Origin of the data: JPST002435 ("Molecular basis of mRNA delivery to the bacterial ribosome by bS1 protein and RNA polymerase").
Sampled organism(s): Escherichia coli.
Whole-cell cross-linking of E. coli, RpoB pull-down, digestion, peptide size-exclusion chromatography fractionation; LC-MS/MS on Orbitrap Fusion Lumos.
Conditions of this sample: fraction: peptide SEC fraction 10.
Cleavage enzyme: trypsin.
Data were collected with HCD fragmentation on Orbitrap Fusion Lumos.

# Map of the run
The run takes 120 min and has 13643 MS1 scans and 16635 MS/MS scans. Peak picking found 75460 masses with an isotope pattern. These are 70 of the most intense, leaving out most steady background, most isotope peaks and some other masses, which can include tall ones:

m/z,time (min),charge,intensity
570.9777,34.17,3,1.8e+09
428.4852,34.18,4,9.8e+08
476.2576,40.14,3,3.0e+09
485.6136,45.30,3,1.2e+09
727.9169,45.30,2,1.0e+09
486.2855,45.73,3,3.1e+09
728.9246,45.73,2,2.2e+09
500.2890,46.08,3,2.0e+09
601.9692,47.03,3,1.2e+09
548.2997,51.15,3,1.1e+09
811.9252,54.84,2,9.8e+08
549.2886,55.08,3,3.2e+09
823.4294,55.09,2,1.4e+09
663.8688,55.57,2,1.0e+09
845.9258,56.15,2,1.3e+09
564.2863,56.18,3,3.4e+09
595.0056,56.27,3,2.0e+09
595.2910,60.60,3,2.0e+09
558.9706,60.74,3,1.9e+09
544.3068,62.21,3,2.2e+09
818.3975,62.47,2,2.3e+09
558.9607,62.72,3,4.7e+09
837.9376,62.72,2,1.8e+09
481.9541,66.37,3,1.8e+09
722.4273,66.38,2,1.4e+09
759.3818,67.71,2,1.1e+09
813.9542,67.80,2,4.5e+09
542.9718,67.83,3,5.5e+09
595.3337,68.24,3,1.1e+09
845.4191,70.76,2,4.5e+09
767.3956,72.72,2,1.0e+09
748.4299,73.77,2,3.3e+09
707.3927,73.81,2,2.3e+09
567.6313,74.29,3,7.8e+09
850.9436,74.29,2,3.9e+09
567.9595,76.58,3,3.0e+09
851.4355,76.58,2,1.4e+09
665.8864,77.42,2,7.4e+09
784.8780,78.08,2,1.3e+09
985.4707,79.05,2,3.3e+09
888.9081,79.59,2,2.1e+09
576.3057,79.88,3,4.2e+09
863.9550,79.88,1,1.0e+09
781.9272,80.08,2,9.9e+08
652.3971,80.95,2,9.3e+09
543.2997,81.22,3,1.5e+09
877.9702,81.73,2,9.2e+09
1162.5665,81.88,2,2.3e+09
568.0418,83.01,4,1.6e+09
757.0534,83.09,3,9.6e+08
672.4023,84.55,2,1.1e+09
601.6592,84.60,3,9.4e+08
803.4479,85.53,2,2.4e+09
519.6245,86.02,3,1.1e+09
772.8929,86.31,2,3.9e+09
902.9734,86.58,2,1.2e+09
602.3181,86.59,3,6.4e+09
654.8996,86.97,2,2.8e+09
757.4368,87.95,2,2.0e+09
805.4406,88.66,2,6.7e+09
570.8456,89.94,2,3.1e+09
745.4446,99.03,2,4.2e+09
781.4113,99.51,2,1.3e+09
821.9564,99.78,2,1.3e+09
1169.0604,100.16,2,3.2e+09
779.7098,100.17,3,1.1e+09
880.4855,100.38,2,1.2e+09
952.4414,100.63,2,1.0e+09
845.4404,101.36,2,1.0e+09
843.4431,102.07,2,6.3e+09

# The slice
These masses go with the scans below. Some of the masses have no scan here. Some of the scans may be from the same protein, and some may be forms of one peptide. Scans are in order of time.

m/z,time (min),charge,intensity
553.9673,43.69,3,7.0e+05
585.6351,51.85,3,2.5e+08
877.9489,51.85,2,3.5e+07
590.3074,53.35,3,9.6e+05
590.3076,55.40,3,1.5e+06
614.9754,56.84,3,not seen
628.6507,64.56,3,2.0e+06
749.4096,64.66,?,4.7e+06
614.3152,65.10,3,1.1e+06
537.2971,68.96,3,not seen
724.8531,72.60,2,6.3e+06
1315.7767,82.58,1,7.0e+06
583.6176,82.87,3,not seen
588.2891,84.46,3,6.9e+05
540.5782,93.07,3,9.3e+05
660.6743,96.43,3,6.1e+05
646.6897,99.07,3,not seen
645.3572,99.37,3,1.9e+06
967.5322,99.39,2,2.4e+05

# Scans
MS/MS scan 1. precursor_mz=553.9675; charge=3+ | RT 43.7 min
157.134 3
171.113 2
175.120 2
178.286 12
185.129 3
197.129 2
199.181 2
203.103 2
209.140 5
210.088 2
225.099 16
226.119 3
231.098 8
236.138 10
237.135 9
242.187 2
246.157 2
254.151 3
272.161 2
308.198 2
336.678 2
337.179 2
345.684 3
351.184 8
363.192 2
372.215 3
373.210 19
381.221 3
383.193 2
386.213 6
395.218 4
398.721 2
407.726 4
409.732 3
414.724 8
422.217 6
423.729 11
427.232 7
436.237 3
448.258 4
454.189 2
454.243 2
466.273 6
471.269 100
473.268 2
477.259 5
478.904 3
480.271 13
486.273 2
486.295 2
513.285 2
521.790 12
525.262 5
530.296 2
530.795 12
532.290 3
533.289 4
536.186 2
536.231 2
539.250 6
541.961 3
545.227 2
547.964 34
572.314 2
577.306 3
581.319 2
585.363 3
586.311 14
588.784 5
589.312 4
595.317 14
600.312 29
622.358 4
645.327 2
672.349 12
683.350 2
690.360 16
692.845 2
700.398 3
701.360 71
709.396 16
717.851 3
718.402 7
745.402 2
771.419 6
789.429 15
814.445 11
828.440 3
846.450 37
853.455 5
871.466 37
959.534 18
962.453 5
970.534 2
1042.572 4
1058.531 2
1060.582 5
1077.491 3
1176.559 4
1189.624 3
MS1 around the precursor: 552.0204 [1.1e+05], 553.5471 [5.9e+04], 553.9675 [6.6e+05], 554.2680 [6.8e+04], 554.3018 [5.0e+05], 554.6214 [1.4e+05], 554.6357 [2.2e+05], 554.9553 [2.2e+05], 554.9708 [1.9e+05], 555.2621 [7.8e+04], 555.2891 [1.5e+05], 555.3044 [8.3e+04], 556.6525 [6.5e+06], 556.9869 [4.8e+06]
Ions assigned:
* 171.11 = int(IG)
* 175.12 = y1
* 203.10 = int(TE-CO)
* 225.10 = b2
* 226.12 = int(PQ)
* 231.10 = int(TE)
* 236.14 = y4^2
* 246.16 = y2
* 254.15 = int(IGT-H2O)
* 272.16 = int(IGT)
* 308.20 = int(PPI)
* 336.68 = b7-H2O^2
* 345.68 = b7^2
* 351.18 = y6^2
* 386.21 = b8-H2O^2
* 395.22 = b8^2
* 398.72 = y7-H2O^2
* 407.73 = y7^2
* 414.72 = b9-H2O^2
* 423.73 = b9^2
* 427.23 = y8-H2O^2
* 436.24 = y8^2
* 454.24 = y4-NH3
* 471.27 = y4
* 477.26 = y9-NH3^2
* 480.27 = b10^2
* 521.79 = b11-H2O^2
* 530.80 = b11^2
* 532.29 = b5
* 547.96 = p-H2O^3
* 586.31 = b12-H2O^2
* 589.31 = b6
* 595.32 = b12^2
* 600.31 = y5
* 672.35 = b7-H2O
* 683.35 = y6-H2O
* 690.36 = b7
* 701.36 = y6
* 709.40 = y14-H2O^2
* 718.40 = y14^2
* 771.42 = b8-H2O
* 789.43 = b8
* 814.45 = y7
* 828.44 = b9-H2O
* 846.45 = b9
* 853.46 = y8-H2O
* 871.47 = y8
* 959.53 = b10
* 970.53 = y9
* 1042.57 = b11-H2O
* 1060.58 = b11
* 1189.62 = b12
Rank 1: SHPPIGTVGLTEPQAR
Reliability: confident
Also possible: none
From: Glutathione reductase (gor, P06715)

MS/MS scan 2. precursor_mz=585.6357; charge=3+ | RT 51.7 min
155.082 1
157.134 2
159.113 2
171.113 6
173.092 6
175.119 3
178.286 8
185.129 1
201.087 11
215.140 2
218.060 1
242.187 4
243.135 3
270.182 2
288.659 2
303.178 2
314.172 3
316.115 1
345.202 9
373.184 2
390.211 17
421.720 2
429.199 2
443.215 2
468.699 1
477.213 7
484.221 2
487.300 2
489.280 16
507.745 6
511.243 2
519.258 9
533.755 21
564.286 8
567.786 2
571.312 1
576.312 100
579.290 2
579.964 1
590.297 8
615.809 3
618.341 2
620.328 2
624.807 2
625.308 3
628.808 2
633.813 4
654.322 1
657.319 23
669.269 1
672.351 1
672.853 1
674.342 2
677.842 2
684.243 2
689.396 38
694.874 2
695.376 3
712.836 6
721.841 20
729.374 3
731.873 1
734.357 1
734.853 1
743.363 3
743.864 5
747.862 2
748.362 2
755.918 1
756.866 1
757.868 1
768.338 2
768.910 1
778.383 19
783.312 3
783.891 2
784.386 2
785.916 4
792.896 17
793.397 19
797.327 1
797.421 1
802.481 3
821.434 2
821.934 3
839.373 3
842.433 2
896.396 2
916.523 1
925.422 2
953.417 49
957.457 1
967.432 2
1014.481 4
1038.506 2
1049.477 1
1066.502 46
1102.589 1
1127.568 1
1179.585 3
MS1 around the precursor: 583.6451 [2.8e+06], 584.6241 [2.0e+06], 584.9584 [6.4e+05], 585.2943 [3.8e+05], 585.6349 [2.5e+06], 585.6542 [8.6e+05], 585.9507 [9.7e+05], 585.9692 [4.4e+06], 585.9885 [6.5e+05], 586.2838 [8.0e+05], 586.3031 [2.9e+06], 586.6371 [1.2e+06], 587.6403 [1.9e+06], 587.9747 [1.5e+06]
Ions assigned:
* 171.11 = b2
* 175.12 = y1
* 242.19 = a3
* 270.18 = b3
* 288.66 = y5^2
* 303.18 = y2
* 345.20 = y6^2
* 373.18 = y3-NH3
* 390.21 = y3
* 468.70 = b9-NH3^2
* 477.21 = b9^2
* 489.28 = y4
* 533.76 = b10^2
* 576.31 = y5
* 579.96 = p-NH3^3
* 590.30 = b11^2
* 620.33 = y11^2
* 624.81 = b12-H2O^2
* 625.31 = b12-H2O^2 iso1
* 633.81 = b12^2
* 674.34 = b13-H2O^2
* 677.84 = y12^2
* 689.40 = y6
* 734.36 = y13-H2O^2
* 734.85 = y13-NH3^2
* 743.36 = y13^2
* 743.86 = y13^2 iso1
* 768.34 = b7
* 783.89 = y14-H2O^2
* 784.39 = y14-NH3^2
* 792.90 = y14^2
* 793.40 = y14^2 iso1
* 802.48 = y7
* 839.37 = b8
* 842.43 = y15^2
* 916.52 = y8
* 925.42 = a9
* 953.42 = b9
* 1038.51 = a10
* 1049.48 = b10-NH3
* 1066.50 = b10
* 1102.59 = y10
* 1179.59 = b11
Rank 1: AVVMDHDANIISVSQR
Reliability: confident
Also possible: none
From: Glycerol kinase (glpK, P0A6F4)
Likely interfering peptide: AEIEGEIGDSHMGLAAR (3+, m/z 585.95): b2 201.09, b3 314.17, b4 443.22, y5 487.30, y6 618.34, y9 957.46, y10 1014.48, y11 1127.57

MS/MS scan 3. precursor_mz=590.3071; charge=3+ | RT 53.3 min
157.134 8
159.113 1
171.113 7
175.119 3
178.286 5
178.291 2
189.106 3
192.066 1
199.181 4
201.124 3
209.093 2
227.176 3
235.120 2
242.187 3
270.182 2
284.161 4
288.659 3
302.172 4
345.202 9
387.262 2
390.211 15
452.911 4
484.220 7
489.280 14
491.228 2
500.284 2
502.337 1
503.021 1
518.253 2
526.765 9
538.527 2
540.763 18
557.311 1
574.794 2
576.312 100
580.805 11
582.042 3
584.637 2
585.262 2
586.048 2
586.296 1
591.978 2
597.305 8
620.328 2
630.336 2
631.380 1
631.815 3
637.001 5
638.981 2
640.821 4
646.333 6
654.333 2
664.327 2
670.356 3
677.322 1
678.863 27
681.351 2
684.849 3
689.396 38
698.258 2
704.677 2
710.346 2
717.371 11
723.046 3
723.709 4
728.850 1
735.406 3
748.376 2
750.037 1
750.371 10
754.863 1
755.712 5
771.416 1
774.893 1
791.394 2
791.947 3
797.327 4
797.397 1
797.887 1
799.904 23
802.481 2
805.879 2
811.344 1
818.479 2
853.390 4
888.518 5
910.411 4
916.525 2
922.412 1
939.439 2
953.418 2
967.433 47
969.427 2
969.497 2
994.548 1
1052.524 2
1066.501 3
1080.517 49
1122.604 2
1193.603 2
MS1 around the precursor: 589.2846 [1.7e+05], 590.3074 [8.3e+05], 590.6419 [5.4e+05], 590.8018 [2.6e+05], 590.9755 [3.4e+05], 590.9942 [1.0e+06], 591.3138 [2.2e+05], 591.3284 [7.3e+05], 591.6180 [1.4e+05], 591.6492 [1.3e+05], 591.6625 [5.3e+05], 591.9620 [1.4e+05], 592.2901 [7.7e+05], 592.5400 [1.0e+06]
Ions assigned: none
Rank 1: unassigned

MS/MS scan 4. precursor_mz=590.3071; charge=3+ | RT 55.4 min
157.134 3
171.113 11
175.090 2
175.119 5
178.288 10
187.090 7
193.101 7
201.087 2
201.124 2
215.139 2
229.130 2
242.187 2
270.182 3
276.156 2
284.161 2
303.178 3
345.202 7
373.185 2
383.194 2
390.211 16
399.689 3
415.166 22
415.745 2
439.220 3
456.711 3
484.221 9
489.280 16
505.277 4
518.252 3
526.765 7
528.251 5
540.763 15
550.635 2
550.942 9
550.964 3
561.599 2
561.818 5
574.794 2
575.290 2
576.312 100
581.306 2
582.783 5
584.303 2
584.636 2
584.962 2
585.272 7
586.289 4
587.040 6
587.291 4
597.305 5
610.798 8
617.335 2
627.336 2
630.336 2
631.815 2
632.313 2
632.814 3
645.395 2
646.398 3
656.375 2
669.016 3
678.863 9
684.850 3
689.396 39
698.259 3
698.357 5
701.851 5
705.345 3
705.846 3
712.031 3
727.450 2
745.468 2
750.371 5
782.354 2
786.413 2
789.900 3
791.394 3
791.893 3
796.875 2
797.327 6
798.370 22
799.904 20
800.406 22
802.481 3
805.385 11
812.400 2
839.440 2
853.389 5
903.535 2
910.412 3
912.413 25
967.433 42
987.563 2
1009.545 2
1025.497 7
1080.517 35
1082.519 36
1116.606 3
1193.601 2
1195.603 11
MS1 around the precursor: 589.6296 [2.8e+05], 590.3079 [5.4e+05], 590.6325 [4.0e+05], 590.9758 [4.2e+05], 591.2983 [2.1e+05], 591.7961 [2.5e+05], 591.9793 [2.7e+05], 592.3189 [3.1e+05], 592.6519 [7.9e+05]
Ions assigned: none
Rank 1: no reliable match

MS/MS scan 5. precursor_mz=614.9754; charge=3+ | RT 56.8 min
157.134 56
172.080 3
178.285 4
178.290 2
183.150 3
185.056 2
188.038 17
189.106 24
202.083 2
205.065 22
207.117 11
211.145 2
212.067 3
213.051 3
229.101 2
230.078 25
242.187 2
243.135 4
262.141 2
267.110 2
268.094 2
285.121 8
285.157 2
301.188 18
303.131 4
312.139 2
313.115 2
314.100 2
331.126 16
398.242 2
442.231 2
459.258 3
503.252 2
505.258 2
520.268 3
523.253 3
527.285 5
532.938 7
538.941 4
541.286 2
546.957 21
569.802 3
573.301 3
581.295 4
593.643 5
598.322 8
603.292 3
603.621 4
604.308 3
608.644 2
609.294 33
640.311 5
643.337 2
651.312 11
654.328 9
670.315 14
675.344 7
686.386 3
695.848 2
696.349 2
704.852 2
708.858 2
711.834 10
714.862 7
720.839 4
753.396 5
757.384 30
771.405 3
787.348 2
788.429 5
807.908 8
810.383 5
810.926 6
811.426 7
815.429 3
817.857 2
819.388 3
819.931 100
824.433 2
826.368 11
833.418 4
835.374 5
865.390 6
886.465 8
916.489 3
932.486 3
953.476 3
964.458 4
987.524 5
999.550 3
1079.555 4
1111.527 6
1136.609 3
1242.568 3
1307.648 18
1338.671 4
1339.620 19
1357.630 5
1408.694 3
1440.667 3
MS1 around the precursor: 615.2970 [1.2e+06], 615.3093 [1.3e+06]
Ions assigned:
* 205.07 = b2
* 285.16 = int(LNG)
* 301.19 = y3
* 442.23 = y5-NH3
* 459.26 = y5
* 503.25 = int(PLYE)
* 546.96 = y15^3
* 573.30 = y6
* 593.64 = p-CH4SO^3
* 609.29 = p-NH3^3
* 640.31 = int(PLYEH)
* 686.39 = y7
* 714.86 = y13^2
* 753.40 = int(PLYEHI)
* 771.41 = y14^2
* 810.93 = y15-H2O^2
* 811.43 = y15-H2O^2 iso1
* 815.43 = y8
* 819.93 = y15^2
* 886.47 = y9
* 999.55 = y10
* 1136.61 = y11
Rank 1: GM(+15.99)PLYEHIAELNGTPGK
Reliability: confident
Also possible: none
From: Enolase (eno, P0A6Q1)

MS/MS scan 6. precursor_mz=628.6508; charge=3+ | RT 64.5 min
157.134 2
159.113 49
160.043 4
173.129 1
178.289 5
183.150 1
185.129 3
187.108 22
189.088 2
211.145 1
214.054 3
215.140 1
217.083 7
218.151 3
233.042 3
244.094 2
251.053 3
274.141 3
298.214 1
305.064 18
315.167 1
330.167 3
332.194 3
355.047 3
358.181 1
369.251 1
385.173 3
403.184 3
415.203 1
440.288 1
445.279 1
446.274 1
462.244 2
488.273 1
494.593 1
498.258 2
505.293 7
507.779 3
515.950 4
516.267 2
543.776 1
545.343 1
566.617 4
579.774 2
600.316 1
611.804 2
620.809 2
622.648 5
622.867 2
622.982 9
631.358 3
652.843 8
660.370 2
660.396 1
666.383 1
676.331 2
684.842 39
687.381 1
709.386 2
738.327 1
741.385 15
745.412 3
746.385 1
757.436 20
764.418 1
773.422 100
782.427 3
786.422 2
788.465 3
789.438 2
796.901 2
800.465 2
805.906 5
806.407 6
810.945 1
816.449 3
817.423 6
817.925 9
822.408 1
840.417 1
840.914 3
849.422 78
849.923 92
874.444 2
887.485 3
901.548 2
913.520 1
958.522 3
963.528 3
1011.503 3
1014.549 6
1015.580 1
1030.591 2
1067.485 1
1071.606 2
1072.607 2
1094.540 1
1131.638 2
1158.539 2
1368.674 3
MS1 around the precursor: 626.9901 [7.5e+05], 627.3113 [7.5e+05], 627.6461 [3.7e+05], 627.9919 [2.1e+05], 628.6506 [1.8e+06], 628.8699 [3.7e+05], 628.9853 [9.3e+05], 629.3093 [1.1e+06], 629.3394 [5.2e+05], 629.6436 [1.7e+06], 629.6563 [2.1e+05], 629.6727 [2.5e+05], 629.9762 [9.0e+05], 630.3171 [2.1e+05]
Ions assigned: none
Rank 1: unassigned

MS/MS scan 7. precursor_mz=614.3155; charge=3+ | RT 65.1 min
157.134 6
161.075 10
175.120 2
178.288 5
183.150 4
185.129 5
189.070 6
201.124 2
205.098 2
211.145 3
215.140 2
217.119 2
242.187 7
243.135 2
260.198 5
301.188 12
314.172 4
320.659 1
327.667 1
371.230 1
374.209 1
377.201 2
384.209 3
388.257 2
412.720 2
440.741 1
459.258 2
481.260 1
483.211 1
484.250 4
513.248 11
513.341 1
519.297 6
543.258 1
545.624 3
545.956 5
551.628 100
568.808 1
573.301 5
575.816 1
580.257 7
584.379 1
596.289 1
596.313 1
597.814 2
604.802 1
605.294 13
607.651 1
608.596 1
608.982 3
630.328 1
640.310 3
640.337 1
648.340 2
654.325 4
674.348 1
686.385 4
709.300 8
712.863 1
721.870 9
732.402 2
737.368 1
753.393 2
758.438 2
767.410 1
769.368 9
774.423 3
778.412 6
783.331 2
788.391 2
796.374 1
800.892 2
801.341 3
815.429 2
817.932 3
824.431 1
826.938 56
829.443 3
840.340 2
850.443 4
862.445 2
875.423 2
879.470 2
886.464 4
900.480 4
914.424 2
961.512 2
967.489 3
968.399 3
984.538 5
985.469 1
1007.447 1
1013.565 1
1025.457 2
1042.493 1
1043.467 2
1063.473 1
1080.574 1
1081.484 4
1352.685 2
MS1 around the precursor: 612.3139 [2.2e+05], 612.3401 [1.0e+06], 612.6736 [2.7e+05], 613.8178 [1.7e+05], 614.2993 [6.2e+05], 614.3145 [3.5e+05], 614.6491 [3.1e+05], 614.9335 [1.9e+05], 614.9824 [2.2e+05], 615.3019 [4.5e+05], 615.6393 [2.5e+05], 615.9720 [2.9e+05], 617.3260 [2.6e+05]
Compared with scan 5, this peptide measures about 1.98 Da lighter. Recurring here: scan 5's y3, y5, y6 and y7.
Ions assigned:
* 161.08 = a2
* 189.07 = b2
* 301.19 = y3
* 374.21 = int(PLY)
* 459.26 = y5
* 543.26 = int(LYEH)
* 551.63 = y15^3
* 573.30 = y6
* 575.82 = y11^2
* 640.31 = int(PLYEH)
* 640.34 = y12^2
* 686.39 = y7
* 712.86 = y13-H2O^2
* 721.87 = y13^2
* 753.39 = int(PLYEHI)
* 778.41 = y14^2
* 817.93 = y15-H2O^2
* 826.94 = y15^2
* 829.44 = y8
* 900.48 = y9
* 1013.57 = y10
Rank 1: GMPLYEHIAE(+14.02)LNGTPGK
Reliability: leaning
Also possible: GMPLYE(+14.02)HIAELNGTPGK [doubtful]
The fragments leave the site open.
From: Enolase (eno, P0A6Q1)

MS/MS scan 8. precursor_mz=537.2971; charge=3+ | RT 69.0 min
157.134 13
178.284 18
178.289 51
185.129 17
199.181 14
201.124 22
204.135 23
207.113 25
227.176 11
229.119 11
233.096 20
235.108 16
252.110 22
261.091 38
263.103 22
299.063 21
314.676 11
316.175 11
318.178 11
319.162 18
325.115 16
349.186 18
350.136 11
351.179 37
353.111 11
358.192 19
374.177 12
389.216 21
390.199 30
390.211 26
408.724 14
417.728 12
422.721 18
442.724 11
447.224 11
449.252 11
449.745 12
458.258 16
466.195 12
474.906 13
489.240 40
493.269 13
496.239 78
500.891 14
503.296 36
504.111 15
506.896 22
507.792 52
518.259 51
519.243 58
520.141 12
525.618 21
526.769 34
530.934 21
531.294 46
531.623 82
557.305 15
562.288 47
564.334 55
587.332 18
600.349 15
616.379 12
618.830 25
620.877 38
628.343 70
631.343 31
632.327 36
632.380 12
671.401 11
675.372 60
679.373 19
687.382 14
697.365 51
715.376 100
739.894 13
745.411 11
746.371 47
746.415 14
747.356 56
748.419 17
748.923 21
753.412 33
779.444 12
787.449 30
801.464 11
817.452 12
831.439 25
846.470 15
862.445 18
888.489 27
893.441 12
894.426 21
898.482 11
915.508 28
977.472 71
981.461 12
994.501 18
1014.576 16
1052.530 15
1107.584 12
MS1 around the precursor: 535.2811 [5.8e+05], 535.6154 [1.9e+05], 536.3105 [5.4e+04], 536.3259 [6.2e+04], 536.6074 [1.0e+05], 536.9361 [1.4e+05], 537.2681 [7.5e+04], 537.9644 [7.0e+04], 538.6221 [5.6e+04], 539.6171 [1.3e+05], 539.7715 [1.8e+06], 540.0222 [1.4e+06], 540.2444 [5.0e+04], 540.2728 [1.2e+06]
Ions assigned:
* 390.21 = y4
* 489.24 = b8-NH3^2
* 503.30 = y5
* 531.29 = p-H2O^3
* 531.62 = p-NH3^3
* 616.38 = y6
* 739.89 = y13-H2O^2
* 779.44 = y7
* 831.44 = b7
* 977.47 = b8-NH3
* 994.50 = b8
* 1107.58 = b9
Rank 1: LREEFGVYLIASGR
Reliability: fairly confident
Also possible: none
From: Aromatic-amino-acid aminotransferase (tyrB, P04693)

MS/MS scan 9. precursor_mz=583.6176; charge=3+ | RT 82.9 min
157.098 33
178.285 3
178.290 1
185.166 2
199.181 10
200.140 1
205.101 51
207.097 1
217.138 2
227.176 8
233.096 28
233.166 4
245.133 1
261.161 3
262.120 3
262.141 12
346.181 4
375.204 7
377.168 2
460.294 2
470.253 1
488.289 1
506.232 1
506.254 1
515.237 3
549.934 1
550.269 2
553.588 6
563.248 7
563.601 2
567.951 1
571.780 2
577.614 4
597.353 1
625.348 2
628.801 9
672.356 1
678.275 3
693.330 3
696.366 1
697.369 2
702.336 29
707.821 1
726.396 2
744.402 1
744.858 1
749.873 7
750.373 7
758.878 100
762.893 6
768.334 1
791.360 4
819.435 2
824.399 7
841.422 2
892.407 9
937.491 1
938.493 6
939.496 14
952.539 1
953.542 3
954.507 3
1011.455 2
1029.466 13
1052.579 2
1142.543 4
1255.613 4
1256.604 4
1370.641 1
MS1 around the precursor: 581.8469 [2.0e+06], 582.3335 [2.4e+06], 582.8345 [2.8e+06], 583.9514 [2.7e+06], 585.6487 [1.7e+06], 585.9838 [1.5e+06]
Ions assigned:
* 205.10 = a2
* 217.14 = int(ML-CO)
* 233.10 = b2
* 233.17 = int(LF-CO)
* 245.13 = int(ML)
* 261.16 = int(LF)
* 262.12 = int(FN)
* 262.14 = y2
* 346.18 = b3
* 375.20 = int(LFN)
* 377.17 = y3
* 488.29 = int(LFNI)
* 506.23 = y8-H2O^2
* 506.25 = y12^3
* 515.24 = y8^2
* 549.93 = y13^3
* 550.27 = y13^3 iso1
* 563.25 = y4
* 571.78 = y9^2
* 577.61 = p-H2O^3
* 628.80 = y10^2
* 678.28 = y5
* 693.33 = y11-H2O^2
* 702.34 = y11^2
* 749.87 = y12-H2O^2
* 750.37 = y12-H2O^2 iso1
* 758.88 = y12^2
* 791.36 = y6
* 824.40 = y13^2
* 892.41 = y7
* 1011.46 = y8-H2O
* 1029.47 = y8
* 1142.54 = y9
* 1256.60 = y10
Rank 1: TMLFNIHTLDWDDK
Reliability: confident
Also possible: none
From: Glycerol kinase (glpK, P0A6F4)

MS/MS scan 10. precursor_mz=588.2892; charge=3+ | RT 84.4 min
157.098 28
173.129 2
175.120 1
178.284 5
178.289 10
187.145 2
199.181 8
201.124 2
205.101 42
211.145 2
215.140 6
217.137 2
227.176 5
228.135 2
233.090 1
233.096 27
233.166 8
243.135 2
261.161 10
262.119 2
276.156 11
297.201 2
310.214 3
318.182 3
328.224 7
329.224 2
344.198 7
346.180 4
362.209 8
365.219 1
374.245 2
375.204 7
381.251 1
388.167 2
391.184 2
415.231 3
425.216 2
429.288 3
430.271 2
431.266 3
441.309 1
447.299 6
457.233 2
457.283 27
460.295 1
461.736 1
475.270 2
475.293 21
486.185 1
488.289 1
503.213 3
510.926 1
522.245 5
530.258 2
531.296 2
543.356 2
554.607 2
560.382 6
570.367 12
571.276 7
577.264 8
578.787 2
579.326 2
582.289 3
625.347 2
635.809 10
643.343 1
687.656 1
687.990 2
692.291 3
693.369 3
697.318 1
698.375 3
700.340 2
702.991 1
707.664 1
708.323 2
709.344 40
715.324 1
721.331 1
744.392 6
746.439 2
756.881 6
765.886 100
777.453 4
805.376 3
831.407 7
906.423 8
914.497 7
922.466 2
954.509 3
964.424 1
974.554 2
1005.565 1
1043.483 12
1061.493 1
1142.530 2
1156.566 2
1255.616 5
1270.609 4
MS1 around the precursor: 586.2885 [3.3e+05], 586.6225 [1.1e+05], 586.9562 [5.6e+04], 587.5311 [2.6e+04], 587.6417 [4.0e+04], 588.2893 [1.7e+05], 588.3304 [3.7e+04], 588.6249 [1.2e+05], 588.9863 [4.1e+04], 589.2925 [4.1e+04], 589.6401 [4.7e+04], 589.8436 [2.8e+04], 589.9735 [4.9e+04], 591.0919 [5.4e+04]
Ions assigned: none
Rank 1: no confident match

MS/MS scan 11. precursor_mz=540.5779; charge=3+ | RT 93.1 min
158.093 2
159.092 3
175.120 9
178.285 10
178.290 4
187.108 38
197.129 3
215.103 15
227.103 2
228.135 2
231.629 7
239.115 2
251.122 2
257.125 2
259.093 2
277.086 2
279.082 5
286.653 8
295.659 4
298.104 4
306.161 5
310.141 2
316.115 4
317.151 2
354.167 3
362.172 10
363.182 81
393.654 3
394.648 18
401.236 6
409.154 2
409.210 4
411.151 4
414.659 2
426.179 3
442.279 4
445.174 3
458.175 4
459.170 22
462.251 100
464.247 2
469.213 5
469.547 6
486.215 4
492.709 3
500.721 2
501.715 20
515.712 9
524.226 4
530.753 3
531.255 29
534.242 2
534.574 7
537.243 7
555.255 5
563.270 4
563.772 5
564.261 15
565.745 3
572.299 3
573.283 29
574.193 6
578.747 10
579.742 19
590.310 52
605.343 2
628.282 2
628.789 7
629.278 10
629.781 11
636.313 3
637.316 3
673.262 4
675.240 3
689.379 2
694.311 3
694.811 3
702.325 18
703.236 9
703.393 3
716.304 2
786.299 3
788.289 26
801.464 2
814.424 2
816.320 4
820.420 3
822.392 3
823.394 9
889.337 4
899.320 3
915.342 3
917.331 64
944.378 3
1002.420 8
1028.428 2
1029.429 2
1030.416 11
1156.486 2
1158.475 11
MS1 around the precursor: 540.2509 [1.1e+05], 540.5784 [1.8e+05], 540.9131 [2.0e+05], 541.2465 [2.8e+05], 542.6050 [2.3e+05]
Ions assigned:
* 158.09 = y1-NH3
* 175.12 = y1
* 187.11 = a2
* 215.10 = b2
* 228.14 = int(QV)
* 231.63 = y4^2
* 295.66 = y5^2
* 306.16 = y2
* 362.17 = b3
* 363.18 = y3
* 462.25 = y4
* 469.21 = y12^3
* 469.55 = y12^3 iso1
* 486.22 = y8^2
* 534.57 = p-H2O^3
* 555.26 = y10-H2O^2
* 564.26 = y10^2
* 573.28 = y5-NH3
* 590.31 = y5
* 629.78 = y11^2
* 694.31 = y12-H2O^2
* 694.81 = y12-H2O^2 iso1
* 703.39 = y6
* 788.29 = b7
* 814.42 = y7-H2O
* 889.34 = a8
* 899.32 = b8-H2O
* 917.33 = b8
* 1002.42 = a9
* 1030.42 = b9
* 1158.48 = b10
Rank 1: DVFMGVDELQVGMR and an aluminium ion in place of three protons (+23.958 Da), position not fixed by the fragments
Reliability: fairly confident
Also possible: none
From: FKBP-type peptidyl-prolyl cis-trans isomerase SlyD (slyD, P0A9L1)

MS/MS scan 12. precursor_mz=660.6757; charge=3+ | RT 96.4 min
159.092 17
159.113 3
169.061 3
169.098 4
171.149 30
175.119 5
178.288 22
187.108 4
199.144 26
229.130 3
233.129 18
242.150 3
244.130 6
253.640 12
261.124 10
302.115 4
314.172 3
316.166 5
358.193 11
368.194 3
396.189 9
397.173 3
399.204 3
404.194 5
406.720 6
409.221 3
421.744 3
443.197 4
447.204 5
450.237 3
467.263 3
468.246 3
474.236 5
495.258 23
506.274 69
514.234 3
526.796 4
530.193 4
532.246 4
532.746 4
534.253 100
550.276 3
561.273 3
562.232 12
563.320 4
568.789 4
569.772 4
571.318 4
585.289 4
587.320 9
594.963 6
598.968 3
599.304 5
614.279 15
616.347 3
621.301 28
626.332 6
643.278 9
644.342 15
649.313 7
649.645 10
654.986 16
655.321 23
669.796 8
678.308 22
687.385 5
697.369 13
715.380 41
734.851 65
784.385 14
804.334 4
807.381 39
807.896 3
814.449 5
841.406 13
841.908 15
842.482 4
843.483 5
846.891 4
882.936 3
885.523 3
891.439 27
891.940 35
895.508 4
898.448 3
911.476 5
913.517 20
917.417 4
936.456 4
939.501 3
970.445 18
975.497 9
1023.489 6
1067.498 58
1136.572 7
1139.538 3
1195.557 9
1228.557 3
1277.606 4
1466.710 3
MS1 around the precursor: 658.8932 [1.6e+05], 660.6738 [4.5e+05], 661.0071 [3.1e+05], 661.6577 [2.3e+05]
Ions assigned:
* 159.09 = imm W
* 169.10 = int(PA)
* 171.15 = a2
* 175.12 = y1
* 199.14 = b2
* 229.13 = y2-NH3
* 233.13 = int(PY-CO)
* 242.15 = int(LGA)
* 253.64 = y4^2
* 261.12 = int(PY)
* 302.12 = int(WD)
* 316.17 = int(PAF)
* 404.19 = y6^2
* 409.22 = y3
* 447.20 = int(PYW)
* 474.24 = int(PAFTG)
* 506.27 = y4
* 534.25 = y8^2
* 562.23 = int(PYWD)
* 569.77 = y9^2
* 587.32 = int(PAFTGL)
* 621.30 = y5
* 807.38 = y6
* 842.48 = b9
* 885.52 = a10
* 891.44 = y16^2
* 891.94 = y16^2 iso1
* 895.51 = b10-H2O
* 913.52 = b10
* 970.45 = y7
* 1067.50 = y8
* 1195.56 = y10
* 1466.71 = y13
Rank 1: VVPAFTGLGAPYWDPYAR
Reliability: confident
Also possible: none
From: Glycerol kinase (glpK, P0A6F4)

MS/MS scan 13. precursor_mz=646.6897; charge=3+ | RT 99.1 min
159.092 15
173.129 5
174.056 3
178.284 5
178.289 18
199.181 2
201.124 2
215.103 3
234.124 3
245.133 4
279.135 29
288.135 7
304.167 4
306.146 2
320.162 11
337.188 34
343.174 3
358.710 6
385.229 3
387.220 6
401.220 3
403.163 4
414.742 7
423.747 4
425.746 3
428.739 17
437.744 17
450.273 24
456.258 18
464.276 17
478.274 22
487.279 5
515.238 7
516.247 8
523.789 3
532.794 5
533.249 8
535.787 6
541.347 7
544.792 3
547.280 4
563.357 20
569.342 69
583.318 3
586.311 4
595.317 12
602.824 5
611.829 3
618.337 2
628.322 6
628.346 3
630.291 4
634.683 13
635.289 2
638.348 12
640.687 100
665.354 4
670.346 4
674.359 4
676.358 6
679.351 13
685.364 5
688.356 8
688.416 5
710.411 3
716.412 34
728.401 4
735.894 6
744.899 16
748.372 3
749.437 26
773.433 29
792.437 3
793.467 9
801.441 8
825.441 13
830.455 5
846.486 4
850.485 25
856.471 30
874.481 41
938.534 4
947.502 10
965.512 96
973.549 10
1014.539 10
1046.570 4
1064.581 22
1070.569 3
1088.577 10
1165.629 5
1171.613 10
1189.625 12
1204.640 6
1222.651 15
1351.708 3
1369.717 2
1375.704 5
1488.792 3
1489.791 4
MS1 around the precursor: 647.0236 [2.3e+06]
Ions assigned:
* 159.09 = imm W
* 173.13 = int(TV-CO)
* 201.12 = int(TV)
* 215.10 = int(VD)
* 288.14 = int(TW)
* 304.17 = int(IW(+3.99))
* 306.15 = int(FGT)
* 320.16 = y2-NH3
* 337.19 = y2
* 343.17 = b3
* 358.71 = b6^2
* 387.22 = b7^2
* 401.22 = int(TWL)
* 403.16 = int(DTW)
* 425.75 = y6^2
* 428.74 = b8-H2O^2
* 437.74 = b8^2
* 450.27 = y3
* 456.26 = b4
* 478.27 = b9-H2O^2
* 487.28 = b9^2
* 516.25 = int(DTWL)
* 523.79 = y8-H2O^2
* 532.79 = y8^2
* 535.79 = b10-H2O^2
* 541.35 = a5
* 544.79 = b10^2
* 563.36 = y4
* 569.34 = b5
* 583.32 = y9^2
* 586.31 = b11-H2O^2
* 595.32 = b11^2
* 602.82 = y10-H2O^2
* 611.83 = y10^2
* 640.69 = p-H2O^3
* 676.36 = y11-H2O^2
* 679.35 = b12-H2O^2
* 685.36 = y11^2
* 688.36 = b12^2
* 688.42 = a6
* 716.41 = b6
* 735.89 = b13-H2O^2
* 744.90 = b13^2
* 749.44 = y5
* 773.43 = b7
* 792.44 = b14-H2O^2
* 801.44 = b14^2
* 846.49 = a8
* 850.49 = y6
* 856.47 = b8-H2O
* 874.48 = b8
* 947.50 = y7-H2O
* 965.51 = y7
* 973.55 = b9
* 1046.57 = y8-H2O
* 1064.58 = y8
* 1070.57 = b10-H2O
* 1088.58 = b10
* 1165.63 = y9
* 1171.61 = b11-H2O
* 1189.63 = b11
* 1204.64 = y10-H2O
* 1222.65 = y10
* 1351.71 = y11-H2O
* 1369.72 = y11
* 1375.70 = b12
* 1488.79 = b13
* 1489.79 = b13 iso1
Rank 1: RGELLFGTVDTWLIW(+3.99)K
Reliability: fairly confident
Also possible: none
From: Glycerol kinase (glpK, P0A6F4)

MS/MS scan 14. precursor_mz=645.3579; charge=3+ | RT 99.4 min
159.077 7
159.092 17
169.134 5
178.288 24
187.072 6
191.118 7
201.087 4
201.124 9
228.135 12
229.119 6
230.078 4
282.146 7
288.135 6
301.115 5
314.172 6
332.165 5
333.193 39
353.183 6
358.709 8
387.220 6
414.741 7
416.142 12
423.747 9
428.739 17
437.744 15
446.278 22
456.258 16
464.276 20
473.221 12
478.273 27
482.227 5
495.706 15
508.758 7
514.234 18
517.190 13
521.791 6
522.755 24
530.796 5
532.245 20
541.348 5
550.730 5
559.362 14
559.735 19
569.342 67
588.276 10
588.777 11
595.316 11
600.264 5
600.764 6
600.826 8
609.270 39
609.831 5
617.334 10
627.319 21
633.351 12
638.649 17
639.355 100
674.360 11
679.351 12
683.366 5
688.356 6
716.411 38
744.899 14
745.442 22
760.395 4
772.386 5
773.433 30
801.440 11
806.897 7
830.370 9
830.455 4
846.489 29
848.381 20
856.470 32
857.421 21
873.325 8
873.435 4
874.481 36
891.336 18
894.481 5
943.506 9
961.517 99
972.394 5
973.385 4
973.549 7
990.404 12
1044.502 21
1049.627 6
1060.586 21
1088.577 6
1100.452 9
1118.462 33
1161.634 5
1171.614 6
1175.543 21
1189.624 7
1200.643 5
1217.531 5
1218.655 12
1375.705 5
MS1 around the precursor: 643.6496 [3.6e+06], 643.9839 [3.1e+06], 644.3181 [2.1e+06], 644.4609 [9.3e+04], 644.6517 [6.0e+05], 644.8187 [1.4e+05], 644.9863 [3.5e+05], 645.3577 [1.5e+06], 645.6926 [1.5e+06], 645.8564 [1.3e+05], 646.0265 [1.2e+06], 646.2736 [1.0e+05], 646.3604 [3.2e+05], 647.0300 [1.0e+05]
Relative to scan 13, the neutral mass is about 4.00 Da lighter. Recurring here: that scan's b9, b10, b11, b11^2, b12, b12^2, b13^2 and b14^2. Moved by the same mass: that scan's y2 to 333.19, y3 to 446.28, y4 to 559.36, y5 to 745.44, y6 to 846.49.
Ions assigned:
* 159.08 = int(GT)
* 159.09 = imm W
* 187.07 = int(GE)
* 201.12 = int(TV)
* 288.14 = int(TW)
* 333.19 = y2
* 358.71 = b6^2
* 387.22 = b7^2
* 414.74 = y6-H2O^2
* 423.75 = y6^2
* 428.74 = b8-H2O^2
* 437.74 = b8^2
* 446.28 = y3
* 456.26 = b4
* 478.27 = b9-H2O^2
* 521.79 = y8-H2O^2
* 530.80 = y8^2
* 541.35 = y4-H2O
* 559.36 = y4
* 569.34 = b5
* 595.32 = b11^2
* 600.83 = y10-H2O^2
* 609.83 = y10^2
* 639.36 = p-H2O^3
* 674.36 = y11-H2O^2
* 679.35 = b12-H2O^2
* 683.37 = y11^2
* 688.36 = b12^2
* 716.41 = b6
* 744.90 = b13^2
* 745.44 = y5
* 773.43 = b7
* 801.44 = b14^2
* 846.49 = y6
* 856.47 = b8-H2O
* 874.48 = b8
* 894.48 = b15^2
* 943.51 = y7-H2O
* 961.52 = y7
* 973.55 = b9
* 1060.59 = y8
* 1088.58 = b10
* 1161.63 = y9
* 1171.61 = b11-H2O
* 1189.62 = b11
* 1200.64 = y10-H2O
* 1218.66 = y10
* 1375.71 = b12
Rank 1: RGELLFGTVDTWLIWK
Reliability: confident
Also possible: none
From: Glycerol kinase (glpK, P0A6F4)

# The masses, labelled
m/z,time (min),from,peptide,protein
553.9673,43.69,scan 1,SHPPIGTVGLTEPQAR,gor
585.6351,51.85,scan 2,AVVMDHDANIISVSQR,glpK
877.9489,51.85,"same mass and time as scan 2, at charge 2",AVVMDHDANIISVSQR,glpK
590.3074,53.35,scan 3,unassigned,-
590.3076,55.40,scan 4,unassigned,-
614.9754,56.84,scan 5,GM(+15.99)PLYEHIAELNGTPGK,eno
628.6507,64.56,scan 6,unassigned,-
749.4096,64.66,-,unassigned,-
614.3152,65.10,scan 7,GMPLYEHIAE(+14.02)LNGTPGK (site uncertain),eno
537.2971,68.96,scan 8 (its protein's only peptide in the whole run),LREEFGVYLIASGR,tyrB (rests on one peptide)
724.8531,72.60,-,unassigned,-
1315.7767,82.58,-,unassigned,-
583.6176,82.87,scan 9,TMLFNIHTLDWDDK,glpK
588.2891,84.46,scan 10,unassigned,-
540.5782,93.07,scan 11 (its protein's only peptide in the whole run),DVFMGVDELQVGMR + an aluminium ion in place of three protons (+23.958 Da) (site open),slyD (rests on one peptide)
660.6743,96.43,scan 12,VVPAFTGLGAPYWDPYAR,glpK
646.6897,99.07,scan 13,RGELLFGTVDTWLIW(+3.99)K,glpK
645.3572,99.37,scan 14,RGELLFGTVDTWLIWK,glpK
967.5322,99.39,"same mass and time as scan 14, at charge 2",RGELLFGTVDTWLIWK,glpK

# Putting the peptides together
- Scans 2, 9, 12, 13 and 14: 4 peptides of Glycerol kinase (glpK, P0A6F4). These scans cover residues 19-34, 158-173, 190-203 and 345-362 of its 502 residues.